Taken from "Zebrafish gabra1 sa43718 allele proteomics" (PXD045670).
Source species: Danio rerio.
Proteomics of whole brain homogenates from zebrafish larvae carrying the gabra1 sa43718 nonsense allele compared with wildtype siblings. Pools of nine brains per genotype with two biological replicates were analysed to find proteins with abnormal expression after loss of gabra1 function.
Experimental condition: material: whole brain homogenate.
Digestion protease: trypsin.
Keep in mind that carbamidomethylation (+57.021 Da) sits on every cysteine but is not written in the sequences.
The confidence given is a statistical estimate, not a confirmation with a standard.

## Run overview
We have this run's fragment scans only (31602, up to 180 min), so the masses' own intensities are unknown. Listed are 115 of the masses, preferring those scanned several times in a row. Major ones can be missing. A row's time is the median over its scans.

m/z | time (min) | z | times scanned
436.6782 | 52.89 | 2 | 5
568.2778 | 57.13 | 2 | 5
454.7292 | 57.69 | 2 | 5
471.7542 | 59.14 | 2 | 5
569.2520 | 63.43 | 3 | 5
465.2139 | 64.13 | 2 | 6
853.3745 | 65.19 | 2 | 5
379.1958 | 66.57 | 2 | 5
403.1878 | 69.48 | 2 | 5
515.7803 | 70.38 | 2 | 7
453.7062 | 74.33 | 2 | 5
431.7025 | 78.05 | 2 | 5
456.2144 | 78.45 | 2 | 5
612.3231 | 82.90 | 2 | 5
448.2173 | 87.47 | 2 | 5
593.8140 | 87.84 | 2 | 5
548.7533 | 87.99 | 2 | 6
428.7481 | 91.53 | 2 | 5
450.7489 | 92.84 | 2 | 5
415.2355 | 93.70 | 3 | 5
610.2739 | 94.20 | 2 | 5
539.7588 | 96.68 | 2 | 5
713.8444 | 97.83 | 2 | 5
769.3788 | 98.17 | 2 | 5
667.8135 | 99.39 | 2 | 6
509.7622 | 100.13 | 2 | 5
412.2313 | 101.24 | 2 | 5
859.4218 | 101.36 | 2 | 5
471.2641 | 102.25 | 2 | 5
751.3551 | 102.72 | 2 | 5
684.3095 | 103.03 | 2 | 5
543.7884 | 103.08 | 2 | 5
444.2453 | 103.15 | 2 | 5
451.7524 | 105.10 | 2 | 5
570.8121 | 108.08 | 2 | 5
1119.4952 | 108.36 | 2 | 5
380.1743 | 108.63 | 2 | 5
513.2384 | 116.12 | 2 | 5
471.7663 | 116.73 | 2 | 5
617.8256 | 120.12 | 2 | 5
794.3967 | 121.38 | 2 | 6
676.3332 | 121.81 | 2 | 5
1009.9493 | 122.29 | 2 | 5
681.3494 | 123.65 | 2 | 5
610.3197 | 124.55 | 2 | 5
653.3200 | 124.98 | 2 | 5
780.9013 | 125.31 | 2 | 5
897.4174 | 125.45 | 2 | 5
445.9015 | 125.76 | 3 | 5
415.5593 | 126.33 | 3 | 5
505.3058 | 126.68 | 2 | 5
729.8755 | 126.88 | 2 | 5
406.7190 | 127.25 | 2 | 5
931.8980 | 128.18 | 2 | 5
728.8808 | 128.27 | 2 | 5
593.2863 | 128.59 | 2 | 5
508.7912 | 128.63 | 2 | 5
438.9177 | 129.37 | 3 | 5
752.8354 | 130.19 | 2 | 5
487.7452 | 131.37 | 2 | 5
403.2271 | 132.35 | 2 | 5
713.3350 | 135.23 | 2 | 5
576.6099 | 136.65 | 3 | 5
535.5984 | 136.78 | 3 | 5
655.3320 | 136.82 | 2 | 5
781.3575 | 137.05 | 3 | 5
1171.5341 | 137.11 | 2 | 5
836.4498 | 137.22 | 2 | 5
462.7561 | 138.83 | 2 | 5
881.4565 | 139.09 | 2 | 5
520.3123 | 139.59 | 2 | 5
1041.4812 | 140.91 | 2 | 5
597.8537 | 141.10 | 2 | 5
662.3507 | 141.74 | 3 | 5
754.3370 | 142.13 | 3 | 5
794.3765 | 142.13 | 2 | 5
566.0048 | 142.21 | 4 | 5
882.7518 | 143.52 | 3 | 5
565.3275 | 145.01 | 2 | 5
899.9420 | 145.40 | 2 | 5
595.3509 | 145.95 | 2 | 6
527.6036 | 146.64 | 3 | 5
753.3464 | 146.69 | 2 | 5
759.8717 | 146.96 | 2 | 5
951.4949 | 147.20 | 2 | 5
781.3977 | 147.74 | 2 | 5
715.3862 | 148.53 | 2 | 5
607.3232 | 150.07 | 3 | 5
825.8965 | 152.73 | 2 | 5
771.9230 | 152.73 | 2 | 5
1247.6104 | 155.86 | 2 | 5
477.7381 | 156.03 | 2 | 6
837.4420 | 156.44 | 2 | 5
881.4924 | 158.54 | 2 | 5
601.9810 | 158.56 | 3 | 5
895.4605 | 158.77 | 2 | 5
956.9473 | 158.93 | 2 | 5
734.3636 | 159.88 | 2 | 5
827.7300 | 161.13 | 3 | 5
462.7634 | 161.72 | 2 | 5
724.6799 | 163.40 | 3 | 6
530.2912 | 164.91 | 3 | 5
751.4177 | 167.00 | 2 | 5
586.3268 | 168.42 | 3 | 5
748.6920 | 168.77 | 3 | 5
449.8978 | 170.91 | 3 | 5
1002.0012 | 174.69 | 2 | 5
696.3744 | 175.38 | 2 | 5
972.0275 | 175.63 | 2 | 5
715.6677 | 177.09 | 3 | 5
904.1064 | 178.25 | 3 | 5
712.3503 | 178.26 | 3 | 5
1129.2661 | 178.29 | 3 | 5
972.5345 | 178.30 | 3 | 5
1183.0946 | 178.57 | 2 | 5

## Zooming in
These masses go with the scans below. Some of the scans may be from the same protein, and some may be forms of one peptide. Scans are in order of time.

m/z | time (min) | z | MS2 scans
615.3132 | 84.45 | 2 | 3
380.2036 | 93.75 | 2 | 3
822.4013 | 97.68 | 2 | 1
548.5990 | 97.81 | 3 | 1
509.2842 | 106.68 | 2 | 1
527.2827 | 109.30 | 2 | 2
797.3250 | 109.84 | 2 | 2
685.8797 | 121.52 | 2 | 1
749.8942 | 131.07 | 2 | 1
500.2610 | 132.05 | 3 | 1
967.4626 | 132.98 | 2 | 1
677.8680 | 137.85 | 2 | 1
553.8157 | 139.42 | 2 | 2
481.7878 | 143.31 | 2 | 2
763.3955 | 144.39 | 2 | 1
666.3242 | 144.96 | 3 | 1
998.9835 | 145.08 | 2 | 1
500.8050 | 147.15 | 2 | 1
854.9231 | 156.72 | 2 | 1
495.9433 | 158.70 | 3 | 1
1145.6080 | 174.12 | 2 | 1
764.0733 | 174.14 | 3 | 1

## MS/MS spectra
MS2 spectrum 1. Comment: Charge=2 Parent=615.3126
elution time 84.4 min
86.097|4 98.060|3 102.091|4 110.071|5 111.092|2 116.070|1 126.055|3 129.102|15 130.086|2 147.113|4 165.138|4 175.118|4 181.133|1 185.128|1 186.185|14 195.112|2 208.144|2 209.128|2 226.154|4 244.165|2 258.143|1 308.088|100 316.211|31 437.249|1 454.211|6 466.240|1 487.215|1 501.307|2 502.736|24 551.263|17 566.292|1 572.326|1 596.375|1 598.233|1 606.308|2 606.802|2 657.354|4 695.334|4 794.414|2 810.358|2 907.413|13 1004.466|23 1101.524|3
Ions assigned:
175.12: y1
437.25: y3
566.29: y4
695.33: y5
810.36: y6
907.41: y7
454.21: y7++
1004.47: y8
502.74: y8++
1101.52: y9
551.26: y9++
226.15: b2
208.14: b2-H2O
209.13: b2-NH3
606.31: prec-H2O++
606.80: prec-NH3++
Best hit: KPPPDEEYVR, secure
Source protein: glutathione transferase (gsta.1, Q6P962)

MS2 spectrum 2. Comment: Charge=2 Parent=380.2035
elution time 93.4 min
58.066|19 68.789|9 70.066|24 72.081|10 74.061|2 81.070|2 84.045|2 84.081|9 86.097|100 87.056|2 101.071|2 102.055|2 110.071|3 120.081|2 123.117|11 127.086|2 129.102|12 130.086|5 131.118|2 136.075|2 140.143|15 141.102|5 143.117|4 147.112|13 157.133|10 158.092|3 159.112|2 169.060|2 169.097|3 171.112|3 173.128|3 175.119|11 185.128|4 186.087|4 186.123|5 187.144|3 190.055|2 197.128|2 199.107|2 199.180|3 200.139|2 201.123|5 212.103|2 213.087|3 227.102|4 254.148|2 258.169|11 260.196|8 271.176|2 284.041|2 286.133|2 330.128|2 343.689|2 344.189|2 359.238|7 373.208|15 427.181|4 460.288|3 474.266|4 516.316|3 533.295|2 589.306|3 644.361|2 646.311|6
Ions assigned:
175.12: y1
359.24: y3
474.27: y4
646.31: y6
171.11: b2
158.09: y1-NH3
143.12: a2
86.10: immonium L/I
Best hit: LGDDLAR, favoured
Source protein: Protein GOLM2 (golm2, E7FBP9), if the peptide is right

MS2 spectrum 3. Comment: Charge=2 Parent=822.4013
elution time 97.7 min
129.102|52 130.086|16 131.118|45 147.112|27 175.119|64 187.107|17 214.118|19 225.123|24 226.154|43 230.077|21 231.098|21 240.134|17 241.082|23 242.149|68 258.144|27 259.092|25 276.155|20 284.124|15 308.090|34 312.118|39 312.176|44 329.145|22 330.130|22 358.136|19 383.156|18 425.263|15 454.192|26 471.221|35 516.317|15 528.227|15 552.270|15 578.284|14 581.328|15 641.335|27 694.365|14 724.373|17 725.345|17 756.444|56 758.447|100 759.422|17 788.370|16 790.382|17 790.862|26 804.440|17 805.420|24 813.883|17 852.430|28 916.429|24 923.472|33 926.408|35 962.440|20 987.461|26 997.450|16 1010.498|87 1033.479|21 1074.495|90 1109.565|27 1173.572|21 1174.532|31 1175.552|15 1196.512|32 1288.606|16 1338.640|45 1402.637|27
Ions assigned:
175.12: y1
312.18: y2
425.26: y3
641.34: y5
788.37: y6
916.43: y7
987.46: y8
1074.50: y9
1173.57: y10
1288.61: y11
1402.64: y12
242.15: b2
471.22: b4
724.37: y6-CH4SO
852.43: y7-CH4SO
923.47: y8-CH4SO
1010.50: y9-CH4SO
1109.57: y10-CH4SO
578.28: y10-H2O++
1338.64: y12-CH4SO
225.12: b2-NH3
454.19: b4-NH3
552.27: b5-H2O
813.88: prec-NH3++
240.13: VSA-H2O internal
258.14: VSA internal
329.15: NDV internal
358.14: QND internal
Best hit: LQNDVSAQM[Oxidation]SEIHR, probable
Source protein: Protein GOLM2 (golm2, E7FBP9)

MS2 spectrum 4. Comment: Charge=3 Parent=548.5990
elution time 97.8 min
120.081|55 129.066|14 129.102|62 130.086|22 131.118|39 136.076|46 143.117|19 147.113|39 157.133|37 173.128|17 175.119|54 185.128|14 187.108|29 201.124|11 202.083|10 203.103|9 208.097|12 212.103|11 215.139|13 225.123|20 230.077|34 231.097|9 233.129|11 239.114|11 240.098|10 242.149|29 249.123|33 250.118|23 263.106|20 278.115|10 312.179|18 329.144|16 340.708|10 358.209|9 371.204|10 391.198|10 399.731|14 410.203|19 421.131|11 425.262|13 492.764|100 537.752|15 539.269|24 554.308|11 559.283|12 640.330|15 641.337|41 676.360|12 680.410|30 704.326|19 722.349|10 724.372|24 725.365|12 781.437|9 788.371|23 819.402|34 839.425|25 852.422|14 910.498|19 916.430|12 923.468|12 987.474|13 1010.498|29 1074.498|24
Same neutral mass as scan 3, in a different charge state and at about the same time. Shared peaks include scan 3's y1, y2, y3, y5, y6, y7, y8 and y9.
Ions assigned:
175.12: y1
312.18: y2
425.26: y3
554.31: y4
641.34: y5
788.37: y6
916.43: y7
987.47: y8
1074.50: y9
537.75: y9++
242.15: b2
724.37: y6-CH4SO
923.47: y8-CH4SO
1010.50: y9-CH4SO
225.12: b2-NH3
Best hit: LQNDVSAQM[Oxidation]SEIHR, secure
Source protein: Protein GOLM2 (golm2, E7FBP9)
Probably co-isolated: FEPYSNPNK, 2+, precursor 548.26. Ions: y1 147.11, y3 358.21, y5 559.28, y6 722.35, y7 819.40

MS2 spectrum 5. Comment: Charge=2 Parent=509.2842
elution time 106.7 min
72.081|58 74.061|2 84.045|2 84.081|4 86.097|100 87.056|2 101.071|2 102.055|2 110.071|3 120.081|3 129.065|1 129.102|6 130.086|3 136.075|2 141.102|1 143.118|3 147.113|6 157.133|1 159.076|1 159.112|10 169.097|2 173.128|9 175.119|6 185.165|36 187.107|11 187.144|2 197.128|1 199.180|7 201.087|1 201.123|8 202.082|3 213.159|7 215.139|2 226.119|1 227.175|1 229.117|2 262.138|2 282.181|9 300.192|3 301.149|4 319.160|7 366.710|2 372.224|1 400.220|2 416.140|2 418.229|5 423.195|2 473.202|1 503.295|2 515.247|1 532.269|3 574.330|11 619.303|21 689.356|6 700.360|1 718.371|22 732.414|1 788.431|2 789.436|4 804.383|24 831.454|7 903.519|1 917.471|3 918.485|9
Ions assigned:
147.11: y1
262.14: y2
319.16: y3
418.23: y4
532.27: y5
619.30: y6
718.37: y7
831.45: y8
918.49: y9
187.11: b2
300.19: b3
129.10: y1-H2O
130.09: y1-NH3
301.15: y3-H2O
400.22: y4-H2O
515.25: y5-NH3
700.36: y7-H2O
169.10: b2-H2O
282.18: b3-H2O
159.11: a2
173.13: SI-CO internal
185.17: IV-CO internal
201.12: SI internal
202.08: SN internal
213.16: IV internal
72.08: immonium V
84.08: immonium K-NH3
86.10: immonium L/I
87.06: immonium N
Best hit: VSIVSNVGDK, secure
Source protein: Neuronal growth regulator 1 (negr1, A0A8M3B3I9)

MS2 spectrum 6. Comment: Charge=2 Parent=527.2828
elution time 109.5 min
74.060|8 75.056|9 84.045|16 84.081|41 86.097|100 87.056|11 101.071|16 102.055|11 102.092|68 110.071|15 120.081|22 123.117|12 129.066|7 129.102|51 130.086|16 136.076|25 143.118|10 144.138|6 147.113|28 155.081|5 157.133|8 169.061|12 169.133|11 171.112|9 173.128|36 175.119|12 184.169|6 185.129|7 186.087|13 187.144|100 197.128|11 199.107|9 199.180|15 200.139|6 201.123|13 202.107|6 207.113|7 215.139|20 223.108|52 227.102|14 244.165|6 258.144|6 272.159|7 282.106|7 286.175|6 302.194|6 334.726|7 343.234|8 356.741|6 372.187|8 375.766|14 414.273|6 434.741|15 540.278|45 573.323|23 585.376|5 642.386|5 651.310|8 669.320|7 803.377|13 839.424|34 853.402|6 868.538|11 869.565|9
Ions assigned:
147.11: y1
343.23: y3
414.27: y4
642.39: y6
434.74: y8++
186.09: b2
129.10: y1-H2O
130.09: y1-NH3
169.06: b2-NH3
84.05: immonium E-H2O
84.08: immonium K-NH3
86.10: immonium L/I
101.07: immonium Q
102.06: immonium E
Best hit: GQPEIDAPVK, secure
Source protein: Basal cell adhesion molecule isoform 1 precursor (bcam, A0AB13A3N4)

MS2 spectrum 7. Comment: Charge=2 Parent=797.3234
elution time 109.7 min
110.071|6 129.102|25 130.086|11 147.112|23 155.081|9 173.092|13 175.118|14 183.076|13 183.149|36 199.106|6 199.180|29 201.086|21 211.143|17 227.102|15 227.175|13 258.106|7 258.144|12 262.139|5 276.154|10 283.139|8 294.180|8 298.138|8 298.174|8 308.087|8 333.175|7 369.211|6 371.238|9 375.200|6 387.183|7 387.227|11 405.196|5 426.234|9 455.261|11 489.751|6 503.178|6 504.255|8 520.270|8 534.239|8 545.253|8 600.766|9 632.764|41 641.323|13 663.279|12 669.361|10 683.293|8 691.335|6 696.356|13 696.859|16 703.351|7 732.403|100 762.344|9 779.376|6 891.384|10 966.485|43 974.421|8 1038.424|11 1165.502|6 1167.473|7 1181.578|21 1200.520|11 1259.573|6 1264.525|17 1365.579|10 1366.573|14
Ions assigned:
147.11: y1
276.15: y2
405.20: y3
534.24: y4
663.28: y5
762.34: y6
891.38: y7
1038.42: y8
1167.47: y9
1264.53: y10
632.76: y10++
201.09: b2
129.10: y1-H2O
130.09: y1-NH3
258.14: y2-H2O
387.18: y3-H2O
974.42: y8-CH4SO
1200.52: y10-CH4SO
600.77: y10-CH4SO++
183.08: b2-H2O
173.09: a2
503.18: EPEM[Oxidation] internal
Best hit: EAEPEM[Oxidation]EVEEEEK, probable
Source protein: Microfibrillar-associated protein 1 (mfap1, Q7ZTX7)
Probably co-isolated: AEPISQPEVHVEEK, 2+, precursor 796.40. Ions: b3 298.14, y5 641.32, y8 966.49, y10 1181.58

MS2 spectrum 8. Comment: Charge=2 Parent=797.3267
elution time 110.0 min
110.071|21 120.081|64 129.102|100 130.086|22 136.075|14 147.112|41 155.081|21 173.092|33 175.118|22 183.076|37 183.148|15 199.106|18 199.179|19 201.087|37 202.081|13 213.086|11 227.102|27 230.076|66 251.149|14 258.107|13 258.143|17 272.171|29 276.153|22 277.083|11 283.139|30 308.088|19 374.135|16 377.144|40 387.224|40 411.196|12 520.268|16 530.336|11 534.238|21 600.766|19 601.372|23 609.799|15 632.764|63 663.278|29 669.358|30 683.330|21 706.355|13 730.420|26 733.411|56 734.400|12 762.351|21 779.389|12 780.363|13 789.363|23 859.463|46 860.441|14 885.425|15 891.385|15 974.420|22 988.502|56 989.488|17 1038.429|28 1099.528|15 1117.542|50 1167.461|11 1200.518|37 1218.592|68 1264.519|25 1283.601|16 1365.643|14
Same precursor as scan 7 and at about the same time. The peaks in common include that scan's y4, y5, y6, y7, y8, y9, y10 and y10++.
Ions assigned:
147.11: y1
276.15: y2
534.24: y4
663.28: y5
762.35: y6
891.39: y7
1038.43: y8
1167.46: y9
1264.52: y10
632.76: y10++
201.09: b2
129.10: y1-H2O
130.09: y1-NH3
258.14: y2-H2O
1200.52: y10-CH4SO
600.77: y10-CH4SO++
183.08: b2-H2O
173.09: a2
374.14: PEM[Oxidation] internal
Best hit: EAEPEM[Oxidation]EVEEEEK, secure
Source protein: Microfibrillar-associated protein 1 (mfap1, Q7ZTX7)

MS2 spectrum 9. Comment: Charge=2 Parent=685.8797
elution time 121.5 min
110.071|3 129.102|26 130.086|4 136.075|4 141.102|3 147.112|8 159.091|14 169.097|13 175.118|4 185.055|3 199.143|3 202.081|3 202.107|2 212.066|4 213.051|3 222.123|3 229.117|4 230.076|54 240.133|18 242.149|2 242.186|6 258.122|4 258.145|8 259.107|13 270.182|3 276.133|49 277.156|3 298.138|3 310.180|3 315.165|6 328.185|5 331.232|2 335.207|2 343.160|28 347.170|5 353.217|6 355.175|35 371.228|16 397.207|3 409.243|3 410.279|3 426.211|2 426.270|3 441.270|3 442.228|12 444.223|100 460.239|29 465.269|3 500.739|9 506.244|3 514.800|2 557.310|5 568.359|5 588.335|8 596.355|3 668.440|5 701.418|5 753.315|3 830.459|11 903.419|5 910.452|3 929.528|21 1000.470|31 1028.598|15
Ions assigned:
147.11: y1
460.24: y4
588.34: y5
701.42: y6
830.46: y7
929.53: y8
465.27: y8++
1028.60: y9
514.80: y9++
230.08: b2
343.16: b3
442.23: b4
129.10: y1-H2O
130.09: y1-NH3
258.15: y2-H2O
212.07: b2-H2O
213.05: b2-NH3
202.08: a2
315.17: a3
328.19: VVE internal
426.27: NIVV internal
441.27: IVVE internal
Best hit: DNIVVEIKPSEK, secure
Source protein: Basal cell adhesion molecule isoform 1 precursor (bcam, A0AB13A3N4)
Probably co-isolated: EKIPPNWEETK, 2+, precursor 685.85. Ions: b3 371.23, y4 506.24, y7 903.42, y8 1000.47

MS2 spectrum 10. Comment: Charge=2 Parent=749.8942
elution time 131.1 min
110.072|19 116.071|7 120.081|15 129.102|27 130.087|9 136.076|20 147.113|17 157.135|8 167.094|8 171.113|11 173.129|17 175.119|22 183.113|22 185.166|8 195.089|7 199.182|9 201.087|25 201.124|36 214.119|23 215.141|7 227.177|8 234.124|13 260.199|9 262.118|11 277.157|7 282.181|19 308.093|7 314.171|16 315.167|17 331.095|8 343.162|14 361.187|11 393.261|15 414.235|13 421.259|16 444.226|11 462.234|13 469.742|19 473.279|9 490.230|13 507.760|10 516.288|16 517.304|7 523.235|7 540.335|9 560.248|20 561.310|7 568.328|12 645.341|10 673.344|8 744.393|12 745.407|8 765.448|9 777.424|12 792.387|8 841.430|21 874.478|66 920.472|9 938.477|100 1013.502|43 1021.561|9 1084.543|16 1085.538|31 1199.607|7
Ions assigned:
147.11: y1
560.25: y4
673.34: y5
841.43: y7
938.48: y8
469.74: y8++
1085.54: y9
1199.61: y10
201.12: b2
414.24: b4
561.31: b5
129.10: y1-H2O
130.09: y1-NH3
777.42: y7-CH4SO
874.48: y8-CH4SO
920.47: y8-H2O
183.11: b2-H2O
282.18: b3-H2O
173.13: a2
315.17: TVN internal
361.19: VNF internal
462.23: TVNF internal
645.34: PPAIHE internal
110.07: immonium H
120.08: immonium F
Best hit: VTVNFPPAIHEM[Oxidation]K, probable
Source protein: Neuronal growth regulator 1 (negr1, A0A8M3B3I9)

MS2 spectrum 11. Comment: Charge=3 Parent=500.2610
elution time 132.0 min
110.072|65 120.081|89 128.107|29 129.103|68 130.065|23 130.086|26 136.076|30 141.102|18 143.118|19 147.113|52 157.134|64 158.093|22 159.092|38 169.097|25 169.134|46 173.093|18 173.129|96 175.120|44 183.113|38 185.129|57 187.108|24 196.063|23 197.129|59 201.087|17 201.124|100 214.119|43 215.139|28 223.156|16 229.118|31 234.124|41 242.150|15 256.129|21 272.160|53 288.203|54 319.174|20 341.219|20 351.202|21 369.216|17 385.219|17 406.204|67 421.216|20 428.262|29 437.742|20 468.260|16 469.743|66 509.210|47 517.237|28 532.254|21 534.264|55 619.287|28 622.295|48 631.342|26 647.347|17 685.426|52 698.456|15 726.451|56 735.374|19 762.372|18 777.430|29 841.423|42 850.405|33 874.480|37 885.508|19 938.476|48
Same neutral mass as scan 10, in a different charge state. The peaks in common include that scan's b2, y1, y7, y8 and y8++.
Ions assigned:
147.11: y1
841.42: y7
421.22: y7++
938.48: y8
469.74: y8++
201.12: b2
129.10: y1-H2O
130.09: y1-NH3
777.43: y7-CH4SO
874.48: y8-CH4SO
437.74: y8-CH4SO++
183.11: b2-H2O
173.13: a2
110.07: immonium H
120.08: immonium F
Best hit: VTVNFPPAIHEM[Oxidation]K, probable
Source protein: Neuronal growth regulator 1 (negr1, A0A8M3B3I9)

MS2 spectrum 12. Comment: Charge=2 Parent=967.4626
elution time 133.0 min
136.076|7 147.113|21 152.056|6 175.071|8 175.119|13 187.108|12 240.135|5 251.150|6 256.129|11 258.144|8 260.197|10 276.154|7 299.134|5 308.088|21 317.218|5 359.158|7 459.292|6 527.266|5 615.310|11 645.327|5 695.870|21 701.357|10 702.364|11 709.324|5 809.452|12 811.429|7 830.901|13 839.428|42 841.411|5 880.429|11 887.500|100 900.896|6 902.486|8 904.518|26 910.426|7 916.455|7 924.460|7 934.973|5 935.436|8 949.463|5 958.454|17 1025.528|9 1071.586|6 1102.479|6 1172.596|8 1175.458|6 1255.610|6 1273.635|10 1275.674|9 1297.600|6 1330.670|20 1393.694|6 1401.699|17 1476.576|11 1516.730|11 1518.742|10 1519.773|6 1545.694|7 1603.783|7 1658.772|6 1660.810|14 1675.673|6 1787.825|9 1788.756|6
Ions assigned:
147.11: y1
276.15: y2
809.45: y6
924.46: y7
1025.53: y8
1172.60: y9
1273.64: y10
1330.67: y11
1401.70: y12
701.36: y12++
1516.73: y13
1603.78: y14
1660.81: y15
830.90: y15++
880.43: y16++
175.07: b2
1545.69: b15
1658.77: b16
1787.83: b17
258.14: y2-H2O
1255.61: y10-H2O
256.13: b3-H2O
958.45: prec-H2O++
359.16: VGSD internal
136.08: immonium Y
Best hit: SSVGSDAGTFTDRYTIEK, secure
Source protein: Basal cell adhesion molecule isoform 1 precursor (bcam, A0AB13A3N4)

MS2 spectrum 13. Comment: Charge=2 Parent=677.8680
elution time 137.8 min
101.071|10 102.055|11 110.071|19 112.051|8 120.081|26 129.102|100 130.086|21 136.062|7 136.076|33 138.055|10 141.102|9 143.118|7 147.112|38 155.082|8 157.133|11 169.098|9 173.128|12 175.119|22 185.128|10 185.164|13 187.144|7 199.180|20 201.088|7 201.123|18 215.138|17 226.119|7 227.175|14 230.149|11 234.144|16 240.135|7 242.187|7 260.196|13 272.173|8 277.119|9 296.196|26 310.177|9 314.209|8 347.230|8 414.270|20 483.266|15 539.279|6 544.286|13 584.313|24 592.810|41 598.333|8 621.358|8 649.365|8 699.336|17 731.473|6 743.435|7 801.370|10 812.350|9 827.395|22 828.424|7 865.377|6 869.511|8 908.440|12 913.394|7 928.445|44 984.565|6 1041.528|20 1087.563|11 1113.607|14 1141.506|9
Ions assigned:
175.12: y1
272.17: y2
483.27: y4
584.31: y5
699.34: y6
827.40: y7
928.45: y8
1041.53: y9
201.12: b2
314.21: b3
296.20: b3-H2O
173.13: a2
101.07: immonium Q
Best hit: LSILTQDTPNPR, secure
Source protein: Uncharacterized protein isoform X1 (zgc:110319, A0AC58H2B1)

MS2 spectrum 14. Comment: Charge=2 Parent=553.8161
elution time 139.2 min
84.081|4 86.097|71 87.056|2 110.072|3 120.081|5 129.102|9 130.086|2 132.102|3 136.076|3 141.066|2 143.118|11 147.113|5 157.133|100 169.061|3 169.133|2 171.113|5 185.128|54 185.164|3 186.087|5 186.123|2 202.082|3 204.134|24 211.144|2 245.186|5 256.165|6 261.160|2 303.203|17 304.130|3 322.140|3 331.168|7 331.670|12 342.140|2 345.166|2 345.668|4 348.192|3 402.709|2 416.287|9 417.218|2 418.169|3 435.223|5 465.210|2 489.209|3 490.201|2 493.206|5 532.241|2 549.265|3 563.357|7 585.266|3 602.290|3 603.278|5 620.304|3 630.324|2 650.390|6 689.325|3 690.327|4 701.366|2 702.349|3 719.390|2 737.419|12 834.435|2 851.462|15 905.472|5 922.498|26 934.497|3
Ions assigned:
147.11: y1
204.13: y2
303.20: y3
416.29: y4
563.36: y5
650.39: y6
737.42: y7
851.46: y8
922.50: y9
185.13: b2
256.17: b3
129.10: y1-H2O
130.09: y1-NH3
186.12: y2-H2O
834.44: y8-NH3
905.47: y9-NH3
157.13: a2
186.09: AN internal
202.08: NS internal
261.16: FL internal
304.13: SSF-H2O internal
322.14: SSF internal
348.19: SFL internal
435.22: SSFL internal
84.08: immonium K-NH3
86.10: immonium L/I
87.06: immonium N
120.08: immonium F
Best hit: ALANSSFLVGK, secure
Source protein: glutathione transferase (gsta.1, Q6P962)

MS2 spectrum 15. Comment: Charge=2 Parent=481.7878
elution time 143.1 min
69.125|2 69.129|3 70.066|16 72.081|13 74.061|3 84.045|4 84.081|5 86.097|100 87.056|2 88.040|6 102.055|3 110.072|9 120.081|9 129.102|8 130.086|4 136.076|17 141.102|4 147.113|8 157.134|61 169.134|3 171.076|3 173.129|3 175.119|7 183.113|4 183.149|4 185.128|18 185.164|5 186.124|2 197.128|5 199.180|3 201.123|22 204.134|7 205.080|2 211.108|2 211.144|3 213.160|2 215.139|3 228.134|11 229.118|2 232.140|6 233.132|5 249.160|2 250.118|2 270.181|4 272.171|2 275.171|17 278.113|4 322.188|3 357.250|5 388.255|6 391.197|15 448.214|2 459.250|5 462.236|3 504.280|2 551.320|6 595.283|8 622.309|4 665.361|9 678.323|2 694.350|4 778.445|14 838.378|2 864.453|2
Ions assigned:
147.11: y1
204.13: y2
275.17: y3
388.26: y4
551.32: y5
665.36: y6
778.45: y7
185.13: b2
129.10: y1-H2O
130.09: y1-NH3
186.12: y2-H2O
157.13: a2
228.13: LN internal
250.12: NY-CO internal
278.11: NY internal
391.20: LNY internal
462.24: NYIA internal
504.28: ILNY internal
84.08: immonium K-NH3
86.10: immonium L/I
87.06: immonium N
136.08: immonium Y
Best hit: AILNYIAGK, secure
Source protein: glutathione transferase (gsta.1, Q6P962)
Probably co-isolated: VGLVFTDGR, 2+, precursor 482.27. Ions: y1 175.12, y2 232.14, b3 270.18, y4 448.21, y5 595.28, y6 694.35, y8 864.45

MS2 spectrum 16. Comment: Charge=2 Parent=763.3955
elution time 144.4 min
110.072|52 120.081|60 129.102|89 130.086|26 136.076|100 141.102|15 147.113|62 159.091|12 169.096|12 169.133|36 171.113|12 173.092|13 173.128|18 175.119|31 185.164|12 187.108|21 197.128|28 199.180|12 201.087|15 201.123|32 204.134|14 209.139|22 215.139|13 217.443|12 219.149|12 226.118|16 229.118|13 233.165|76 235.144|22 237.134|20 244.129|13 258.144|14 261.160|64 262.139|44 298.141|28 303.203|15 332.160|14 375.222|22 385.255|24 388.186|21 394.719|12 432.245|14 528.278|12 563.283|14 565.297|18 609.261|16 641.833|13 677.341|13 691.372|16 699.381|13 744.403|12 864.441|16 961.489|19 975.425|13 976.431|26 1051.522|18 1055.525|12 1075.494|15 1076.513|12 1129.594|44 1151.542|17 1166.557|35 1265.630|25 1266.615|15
Ions assigned:
147.11: y1
204.13: y2
303.20: y3
432.25: y4
677.34: y7
1051.52: y11
1166.56: y12
1265.63: y13
261.16: b2
129.10: y1-H2O
130.09: y1-NH3
187.11: y2-NH3
1076.51: b11-H2O
233.17: a2
120.08: immonium F
Best hit: IFVDSSISSSAEVGK, probable
Source protein: Basal cell adhesion molecule isoform 1 precursor (bcam, A0AB13A3N4)

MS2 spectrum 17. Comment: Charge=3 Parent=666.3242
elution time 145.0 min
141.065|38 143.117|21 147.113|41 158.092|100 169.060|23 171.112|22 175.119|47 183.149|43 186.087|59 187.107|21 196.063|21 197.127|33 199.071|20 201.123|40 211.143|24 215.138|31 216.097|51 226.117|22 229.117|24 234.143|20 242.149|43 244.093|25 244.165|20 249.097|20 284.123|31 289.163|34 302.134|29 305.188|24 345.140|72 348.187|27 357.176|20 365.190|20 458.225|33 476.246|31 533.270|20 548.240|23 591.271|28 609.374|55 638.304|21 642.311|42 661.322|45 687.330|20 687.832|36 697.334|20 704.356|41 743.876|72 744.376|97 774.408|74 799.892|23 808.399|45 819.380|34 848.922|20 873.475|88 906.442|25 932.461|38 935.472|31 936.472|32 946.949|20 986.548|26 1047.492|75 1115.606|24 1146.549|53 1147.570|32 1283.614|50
Ions assigned:
147.11: y1
348.19: y3
476.25: y4
591.27: y5
704.36: y6
819.38: y7
932.46: y8
1047.49: y9
1146.55: y10
1283.61: y11
642.31: y11++
848.92: y15++
906.44: y16++
186.09: b2
687.33: y6-NH3
458.23: y8-NH3++
697.33: y12-H2O++
169.06: b2-NH3
638.30: b12-H2O++
158.09: a2
284.12: DSV-H2O internal
302.13: DSV internal
357.18: LDQ internal
365.19: VQH internal
Best hit: NADSVVQHVDLDLDQSNK, secure
Source protein: Protein GOLM2 (golm2, E7FBP9)
Probably co-isolated: TNEIVILSGDGGR, 2+, precursor 665.85. Ions: y1 175.12, b2 216.10, y3 289.16, b3 345.14, y6 548.24, y7 661.32, y8 774.41, y9 873.48, y11 1115.61

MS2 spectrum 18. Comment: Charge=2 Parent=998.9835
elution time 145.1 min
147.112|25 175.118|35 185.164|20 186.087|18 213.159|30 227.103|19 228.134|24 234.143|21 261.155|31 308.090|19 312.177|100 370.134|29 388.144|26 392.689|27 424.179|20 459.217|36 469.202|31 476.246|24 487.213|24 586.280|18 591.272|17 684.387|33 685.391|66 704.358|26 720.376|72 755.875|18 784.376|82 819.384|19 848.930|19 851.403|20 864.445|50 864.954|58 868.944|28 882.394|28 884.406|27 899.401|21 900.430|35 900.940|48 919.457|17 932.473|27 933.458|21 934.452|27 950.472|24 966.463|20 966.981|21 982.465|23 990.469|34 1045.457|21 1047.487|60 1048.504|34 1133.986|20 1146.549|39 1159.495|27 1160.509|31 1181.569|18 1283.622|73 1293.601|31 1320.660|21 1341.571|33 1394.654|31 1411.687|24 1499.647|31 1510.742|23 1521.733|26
Same neutral mass as scan 17, at another charge and at about the same time. Shared peaks include that scan's y5, y6, y7, y8, y9, y10, y11 and y15++.
Ions assigned:
147.11: y1
261.16: y2
476.25: y4
591.27: y5
704.36: y6
819.38: y7
932.47: y8
1047.49: y9
1146.55: y10
1283.62: y11
1411.69: y12
1510.74: y13
755.88: y13++
848.93: y15++
186.09: b2
388.14: b4
487.21: b5
586.28: b6
851.40: b8
950.47: b9
1293.60: b12
1521.73: b14
459.22: y4-NH3
1394.65: y12-NH3
370.13: b4-H2O
469.20: b5-H2O
933.46: b9-NH3
990.47: prec-NH3++
Best hit: NADSVVQHVDLDLDQSNK, secure
Source protein: Protein GOLM2 (golm2, E7FBP9)
Probably co-isolated: DERPTGPEYNPENPYHQNQGSEGTM[Oxidation]VFDPM[Oxidation]LDHR, 4+, precursor 998.18. Ions: y1 175.12, y2 312.18, y6 784.38, b8 882.39, y7 899.40, b9 1045.46, b10 1159.50

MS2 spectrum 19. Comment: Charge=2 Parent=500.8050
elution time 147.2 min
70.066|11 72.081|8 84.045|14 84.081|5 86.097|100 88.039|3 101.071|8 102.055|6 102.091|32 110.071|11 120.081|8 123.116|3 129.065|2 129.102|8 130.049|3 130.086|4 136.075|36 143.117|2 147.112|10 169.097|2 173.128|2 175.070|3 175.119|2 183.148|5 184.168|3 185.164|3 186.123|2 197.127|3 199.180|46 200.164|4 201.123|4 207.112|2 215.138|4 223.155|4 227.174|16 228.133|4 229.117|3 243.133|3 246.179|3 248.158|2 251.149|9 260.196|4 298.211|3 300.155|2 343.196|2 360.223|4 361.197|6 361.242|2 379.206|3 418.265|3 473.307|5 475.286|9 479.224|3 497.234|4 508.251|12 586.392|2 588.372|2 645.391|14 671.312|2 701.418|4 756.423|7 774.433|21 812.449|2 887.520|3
Ions assigned:
147.11: y1
260.20: y2
361.24: y3
418.27: y4
475.29: y5
588.37: y6
645.39: y7
774.43: y8
887.52: y9
227.17: b2
129.10: y1-H2O
130.09: y1-NH3
756.42: y8-H2O
379.21: y8-NH3++
199.18: a2
197.13: TL-H2O internal
215.14: TL internal
228.13: GLG internal
243.13: LE internal
300.16: LEG internal
84.05: immonium E-H2O
84.08: immonium K-NH3
86.10: immonium L/I
102.06: immonium E
Best hit: LLEGLGGTLK, secure
Source protein: Basal cell adhesion molecule isoform 1 precursor (bcam, A0AB13A3N4)

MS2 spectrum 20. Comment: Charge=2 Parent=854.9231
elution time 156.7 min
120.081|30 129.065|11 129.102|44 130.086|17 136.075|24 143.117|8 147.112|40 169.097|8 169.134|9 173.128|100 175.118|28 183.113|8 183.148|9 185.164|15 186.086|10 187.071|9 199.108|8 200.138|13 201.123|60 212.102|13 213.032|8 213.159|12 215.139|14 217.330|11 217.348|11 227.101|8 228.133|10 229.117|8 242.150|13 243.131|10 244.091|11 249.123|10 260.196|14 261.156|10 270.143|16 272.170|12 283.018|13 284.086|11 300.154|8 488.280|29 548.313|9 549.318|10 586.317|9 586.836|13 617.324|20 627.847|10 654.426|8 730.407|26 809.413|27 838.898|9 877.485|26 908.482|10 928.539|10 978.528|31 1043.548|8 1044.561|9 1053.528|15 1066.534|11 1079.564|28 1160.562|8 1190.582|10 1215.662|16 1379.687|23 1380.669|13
Ions assigned:
147.11: y1
260.20: y2
488.28: y4
617.32: y5
730.41: y6
877.49: y7
978.53: y8
1079.56: y9
1379.69: y12
201.12: b2
129.10: y1-H2O
130.09: y1-NH3
183.11: b2-H2O
173.13: a2
187.07: EG internal
200.14: NL-CO internal
215.14: LE-CO internal
228.13: NL internal
243.13: LE internal
244.09: DQ internal
249.12: TF internal
261.16: FL internal
300.15: LEG internal
120.08: immonium F
Best hit: SLEGDQTTFLENNLK, secure
Source protein: LLGL scribble cell polarity complex component 2 (llgl2, Q7SZE3)

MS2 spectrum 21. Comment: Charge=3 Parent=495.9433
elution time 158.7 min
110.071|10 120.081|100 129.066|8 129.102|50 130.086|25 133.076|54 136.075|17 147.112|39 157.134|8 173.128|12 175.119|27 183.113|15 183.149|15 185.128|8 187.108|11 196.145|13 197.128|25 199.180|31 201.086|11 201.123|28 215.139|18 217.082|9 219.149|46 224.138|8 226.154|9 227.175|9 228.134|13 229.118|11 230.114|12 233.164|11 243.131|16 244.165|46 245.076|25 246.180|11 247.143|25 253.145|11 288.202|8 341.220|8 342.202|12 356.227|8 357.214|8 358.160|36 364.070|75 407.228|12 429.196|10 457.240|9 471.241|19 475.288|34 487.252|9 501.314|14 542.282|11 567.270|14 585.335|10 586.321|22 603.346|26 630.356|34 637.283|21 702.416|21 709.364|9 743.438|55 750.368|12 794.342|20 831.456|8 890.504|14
Ions assigned:
147.11: y1
246.18: y2
475.29: y4
603.35: y5
702.42: y6
831.46: y7
227.18: b2
342.20: b3
471.24: b4
129.10: y1-H2O
130.09: y1-NH3
356.23: y3-H2O
357.21: y3-NH3
585.34: y5-H2O
586.32: y5-NH3
407.23: y7-H2O++
199.18: a2
358.16: LDE internal
429.20: DELA internal
457.24: VQTQ internal
Best hit: LLDELAEVQTQVK, secure
Source protein: Protein GOLM2 (golm2, E7FBP9)
Probably co-isolated: VFLENVIR, 2+, precursor 495.29. Ions: y1 175.12, b2 247.14, y2 288.20, y4 501.31, y5 630.36, y6 743.44, y7 890.50

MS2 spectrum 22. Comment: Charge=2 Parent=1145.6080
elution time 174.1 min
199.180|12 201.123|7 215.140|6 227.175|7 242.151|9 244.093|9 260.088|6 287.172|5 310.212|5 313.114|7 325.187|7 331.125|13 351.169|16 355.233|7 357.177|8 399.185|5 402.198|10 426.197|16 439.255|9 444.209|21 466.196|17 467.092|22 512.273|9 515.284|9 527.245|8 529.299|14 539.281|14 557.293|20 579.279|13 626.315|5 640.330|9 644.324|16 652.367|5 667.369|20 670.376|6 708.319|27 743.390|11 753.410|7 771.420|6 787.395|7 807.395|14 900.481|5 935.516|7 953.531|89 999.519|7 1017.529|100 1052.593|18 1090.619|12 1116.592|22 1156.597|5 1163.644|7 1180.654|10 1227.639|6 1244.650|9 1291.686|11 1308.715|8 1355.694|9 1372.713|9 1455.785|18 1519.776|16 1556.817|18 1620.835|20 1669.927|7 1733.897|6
Ions assigned:
351.17: y3
466.20: y4
579.28: y5
708.32: y6
807.40: y7
1017.53: y9
1116.59: y10
1244.65: y11
1372.71: y12
1519.78: y13
1620.84: y14
1733.90: y15
227.18: b2
557.29: b6
670.38: b7
771.42: b8
287.17: y3-CH4SO
402.20: y4-CH4SO
515.28: y5-CH4SO
644.32: y6-CH4SO
743.39: y7-CH4SO
953.53: y9-CH4SO
999.52: y9-H2O
1052.59: y10-CH4SO
1180.65: y11-CH4SO
1227.64: y11-NH3
1308.72: y12-CH4SO
1355.69: y12-NH3
1455.79: y13-CH4SO
539.28: b6-H2O
652.37: b7-H2O
753.41: b8-H2O
900.48: b9-H2O
1156.60: b11-H2O
199.18: a2
529.30: a6
201.12: LS internal
215.14: LT internal
242.15: GAL internal
244.09: DGA internal
260.09: SDG internal
310.21: VPL internal
325.19: QVP internal
331.13: SDGA internal
357.18: DGAL internal
439.26: PLVE internal
667.37: PLVEID internal
Best hit: LLSDGALTFQQVPLVEIDGM[Oxidation]K, secure
Source protein: glutathione transferase (gsta.1, Q6P962)

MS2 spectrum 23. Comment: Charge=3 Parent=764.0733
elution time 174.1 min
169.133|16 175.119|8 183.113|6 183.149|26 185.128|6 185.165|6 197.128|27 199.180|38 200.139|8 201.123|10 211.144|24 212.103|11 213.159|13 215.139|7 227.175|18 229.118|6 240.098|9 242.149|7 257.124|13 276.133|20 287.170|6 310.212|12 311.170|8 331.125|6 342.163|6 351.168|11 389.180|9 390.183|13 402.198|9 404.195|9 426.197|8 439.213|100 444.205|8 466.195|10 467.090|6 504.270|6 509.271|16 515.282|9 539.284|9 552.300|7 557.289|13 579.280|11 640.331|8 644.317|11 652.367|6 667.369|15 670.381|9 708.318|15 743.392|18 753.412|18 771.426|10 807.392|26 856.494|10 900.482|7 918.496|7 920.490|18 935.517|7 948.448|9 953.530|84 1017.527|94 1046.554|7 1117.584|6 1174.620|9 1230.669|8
Same neutral mass as scan 22, at another charge and at about the same time. The peaks in common include that scan's b7, b8, y3, y4, y5, y6, y7 and y9.
Ions assigned:
351.17: y3
466.20: y4
579.28: y5
708.32: y6
807.39: y7
404.20: y7++
920.49: y8
1017.53: y9
509.27: y9++
227.18: b2
557.29: b6
670.38: b7
771.43: b8
918.50: b9
1046.55: b10
1174.62: b11
287.17: y3-CH4SO
402.20: y4-CH4SO
515.28: y5-CH4SO
743.39: y7-CH4SO
953.53: y9-CH4SO
539.28: b6-H2O
652.37: b7-H2O
753.41: b8-H2O
900.48: b9-H2O
199.18: a2
242.15: GAL internal
310.21: VPL internal
331.13: SDGA internal
667.37: PLVEID internal
Best hit: LLSDGALTFQQVPLVEIDGM[Oxidation]K, secure
Source protein: glutathione transferase (gsta.1, Q6P962)

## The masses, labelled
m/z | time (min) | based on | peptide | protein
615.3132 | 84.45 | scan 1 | KPPPDEEYVR | gsta.1
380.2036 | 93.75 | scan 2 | LGDDLAR (uncertain) | golm2, if the peptide is right
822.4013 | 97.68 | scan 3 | LQNDVSAQM[Oxidation]SEIHR | golm2
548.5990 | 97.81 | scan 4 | LQNDVSAQM[Oxidation]SEIHR | golm2
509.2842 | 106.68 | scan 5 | VSIVSNVGDK | negr1
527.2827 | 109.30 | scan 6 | GQPEIDAPVK | bcam
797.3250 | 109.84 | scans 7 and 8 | EAEPEM[Oxidation]EVEEEEK | mfap1
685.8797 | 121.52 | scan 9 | DNIVVEIKPSEK | bcam
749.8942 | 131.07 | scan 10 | VTVNFPPAIHEM[Oxidation]K | negr1
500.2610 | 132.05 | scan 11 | VTVNFPPAIHEM[Oxidation]K | negr1
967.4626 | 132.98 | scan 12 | SSVGSDAGTFTDRYTIEK | bcam
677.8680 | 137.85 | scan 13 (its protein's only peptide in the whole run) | LSILTQDTPNPR | Uncharacterized protein isoform X1 (A0AC58H2B1) (rests on one peptide)
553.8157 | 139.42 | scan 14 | ALANSSFLVGK | gsta.1
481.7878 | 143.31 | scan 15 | AILNYIAGK | gsta.1
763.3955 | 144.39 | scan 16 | IFVDSSISSSAEVGK | bcam
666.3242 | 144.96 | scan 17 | NADSVVQHVDLDLDQSNK | golm2
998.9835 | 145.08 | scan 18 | NADSVVQHVDLDLDQSNK | golm2
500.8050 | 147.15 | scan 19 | LLEGLGGTLK | bcam
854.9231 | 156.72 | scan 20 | SLEGDQTTFLENNLK | llgl2
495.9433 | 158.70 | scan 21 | LLDELAEVQTQVK | golm2
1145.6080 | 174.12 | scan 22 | LLSDGALTFQQVPLVEIDGM[Oxidation]K | gsta.1
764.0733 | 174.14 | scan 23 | LLSDGALTFQQVPLVEIDGM[Oxidation]K | gsta.1

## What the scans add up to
- Scans 1, 14, 15, 22 and 23: 4 peptides of glutathione transferase (gsta.1, Q6P962). These scans cover residues 44-64, 70-78, 139-149 and 203-212 of its 223 residues.
- Scans 3, 4, 17, 18 and 21: 3 peptides of Protein GOLM2 (golm2, E7FBP9). These scans cover residues 42-54, 112-125 and 199-216 of its 495 residues. Scan 2 may belong here too.
- Scans 5, 10 and 11: 2 peptides of Neuronal growth regulator 1 (negr1, A0A8M3B3I9). These scans cover residues 90-99 and 220-232 of its 360 residues.
- Scans 6, 9, 12, 16 and 19: 5 peptides of Basal cell adhesion molecule isoform 1 precursor (bcam, A0AB13A3N4). These scans cover residues 77-94, 147-161, 295-304, 426-435 and 586-597 of its 611 residues.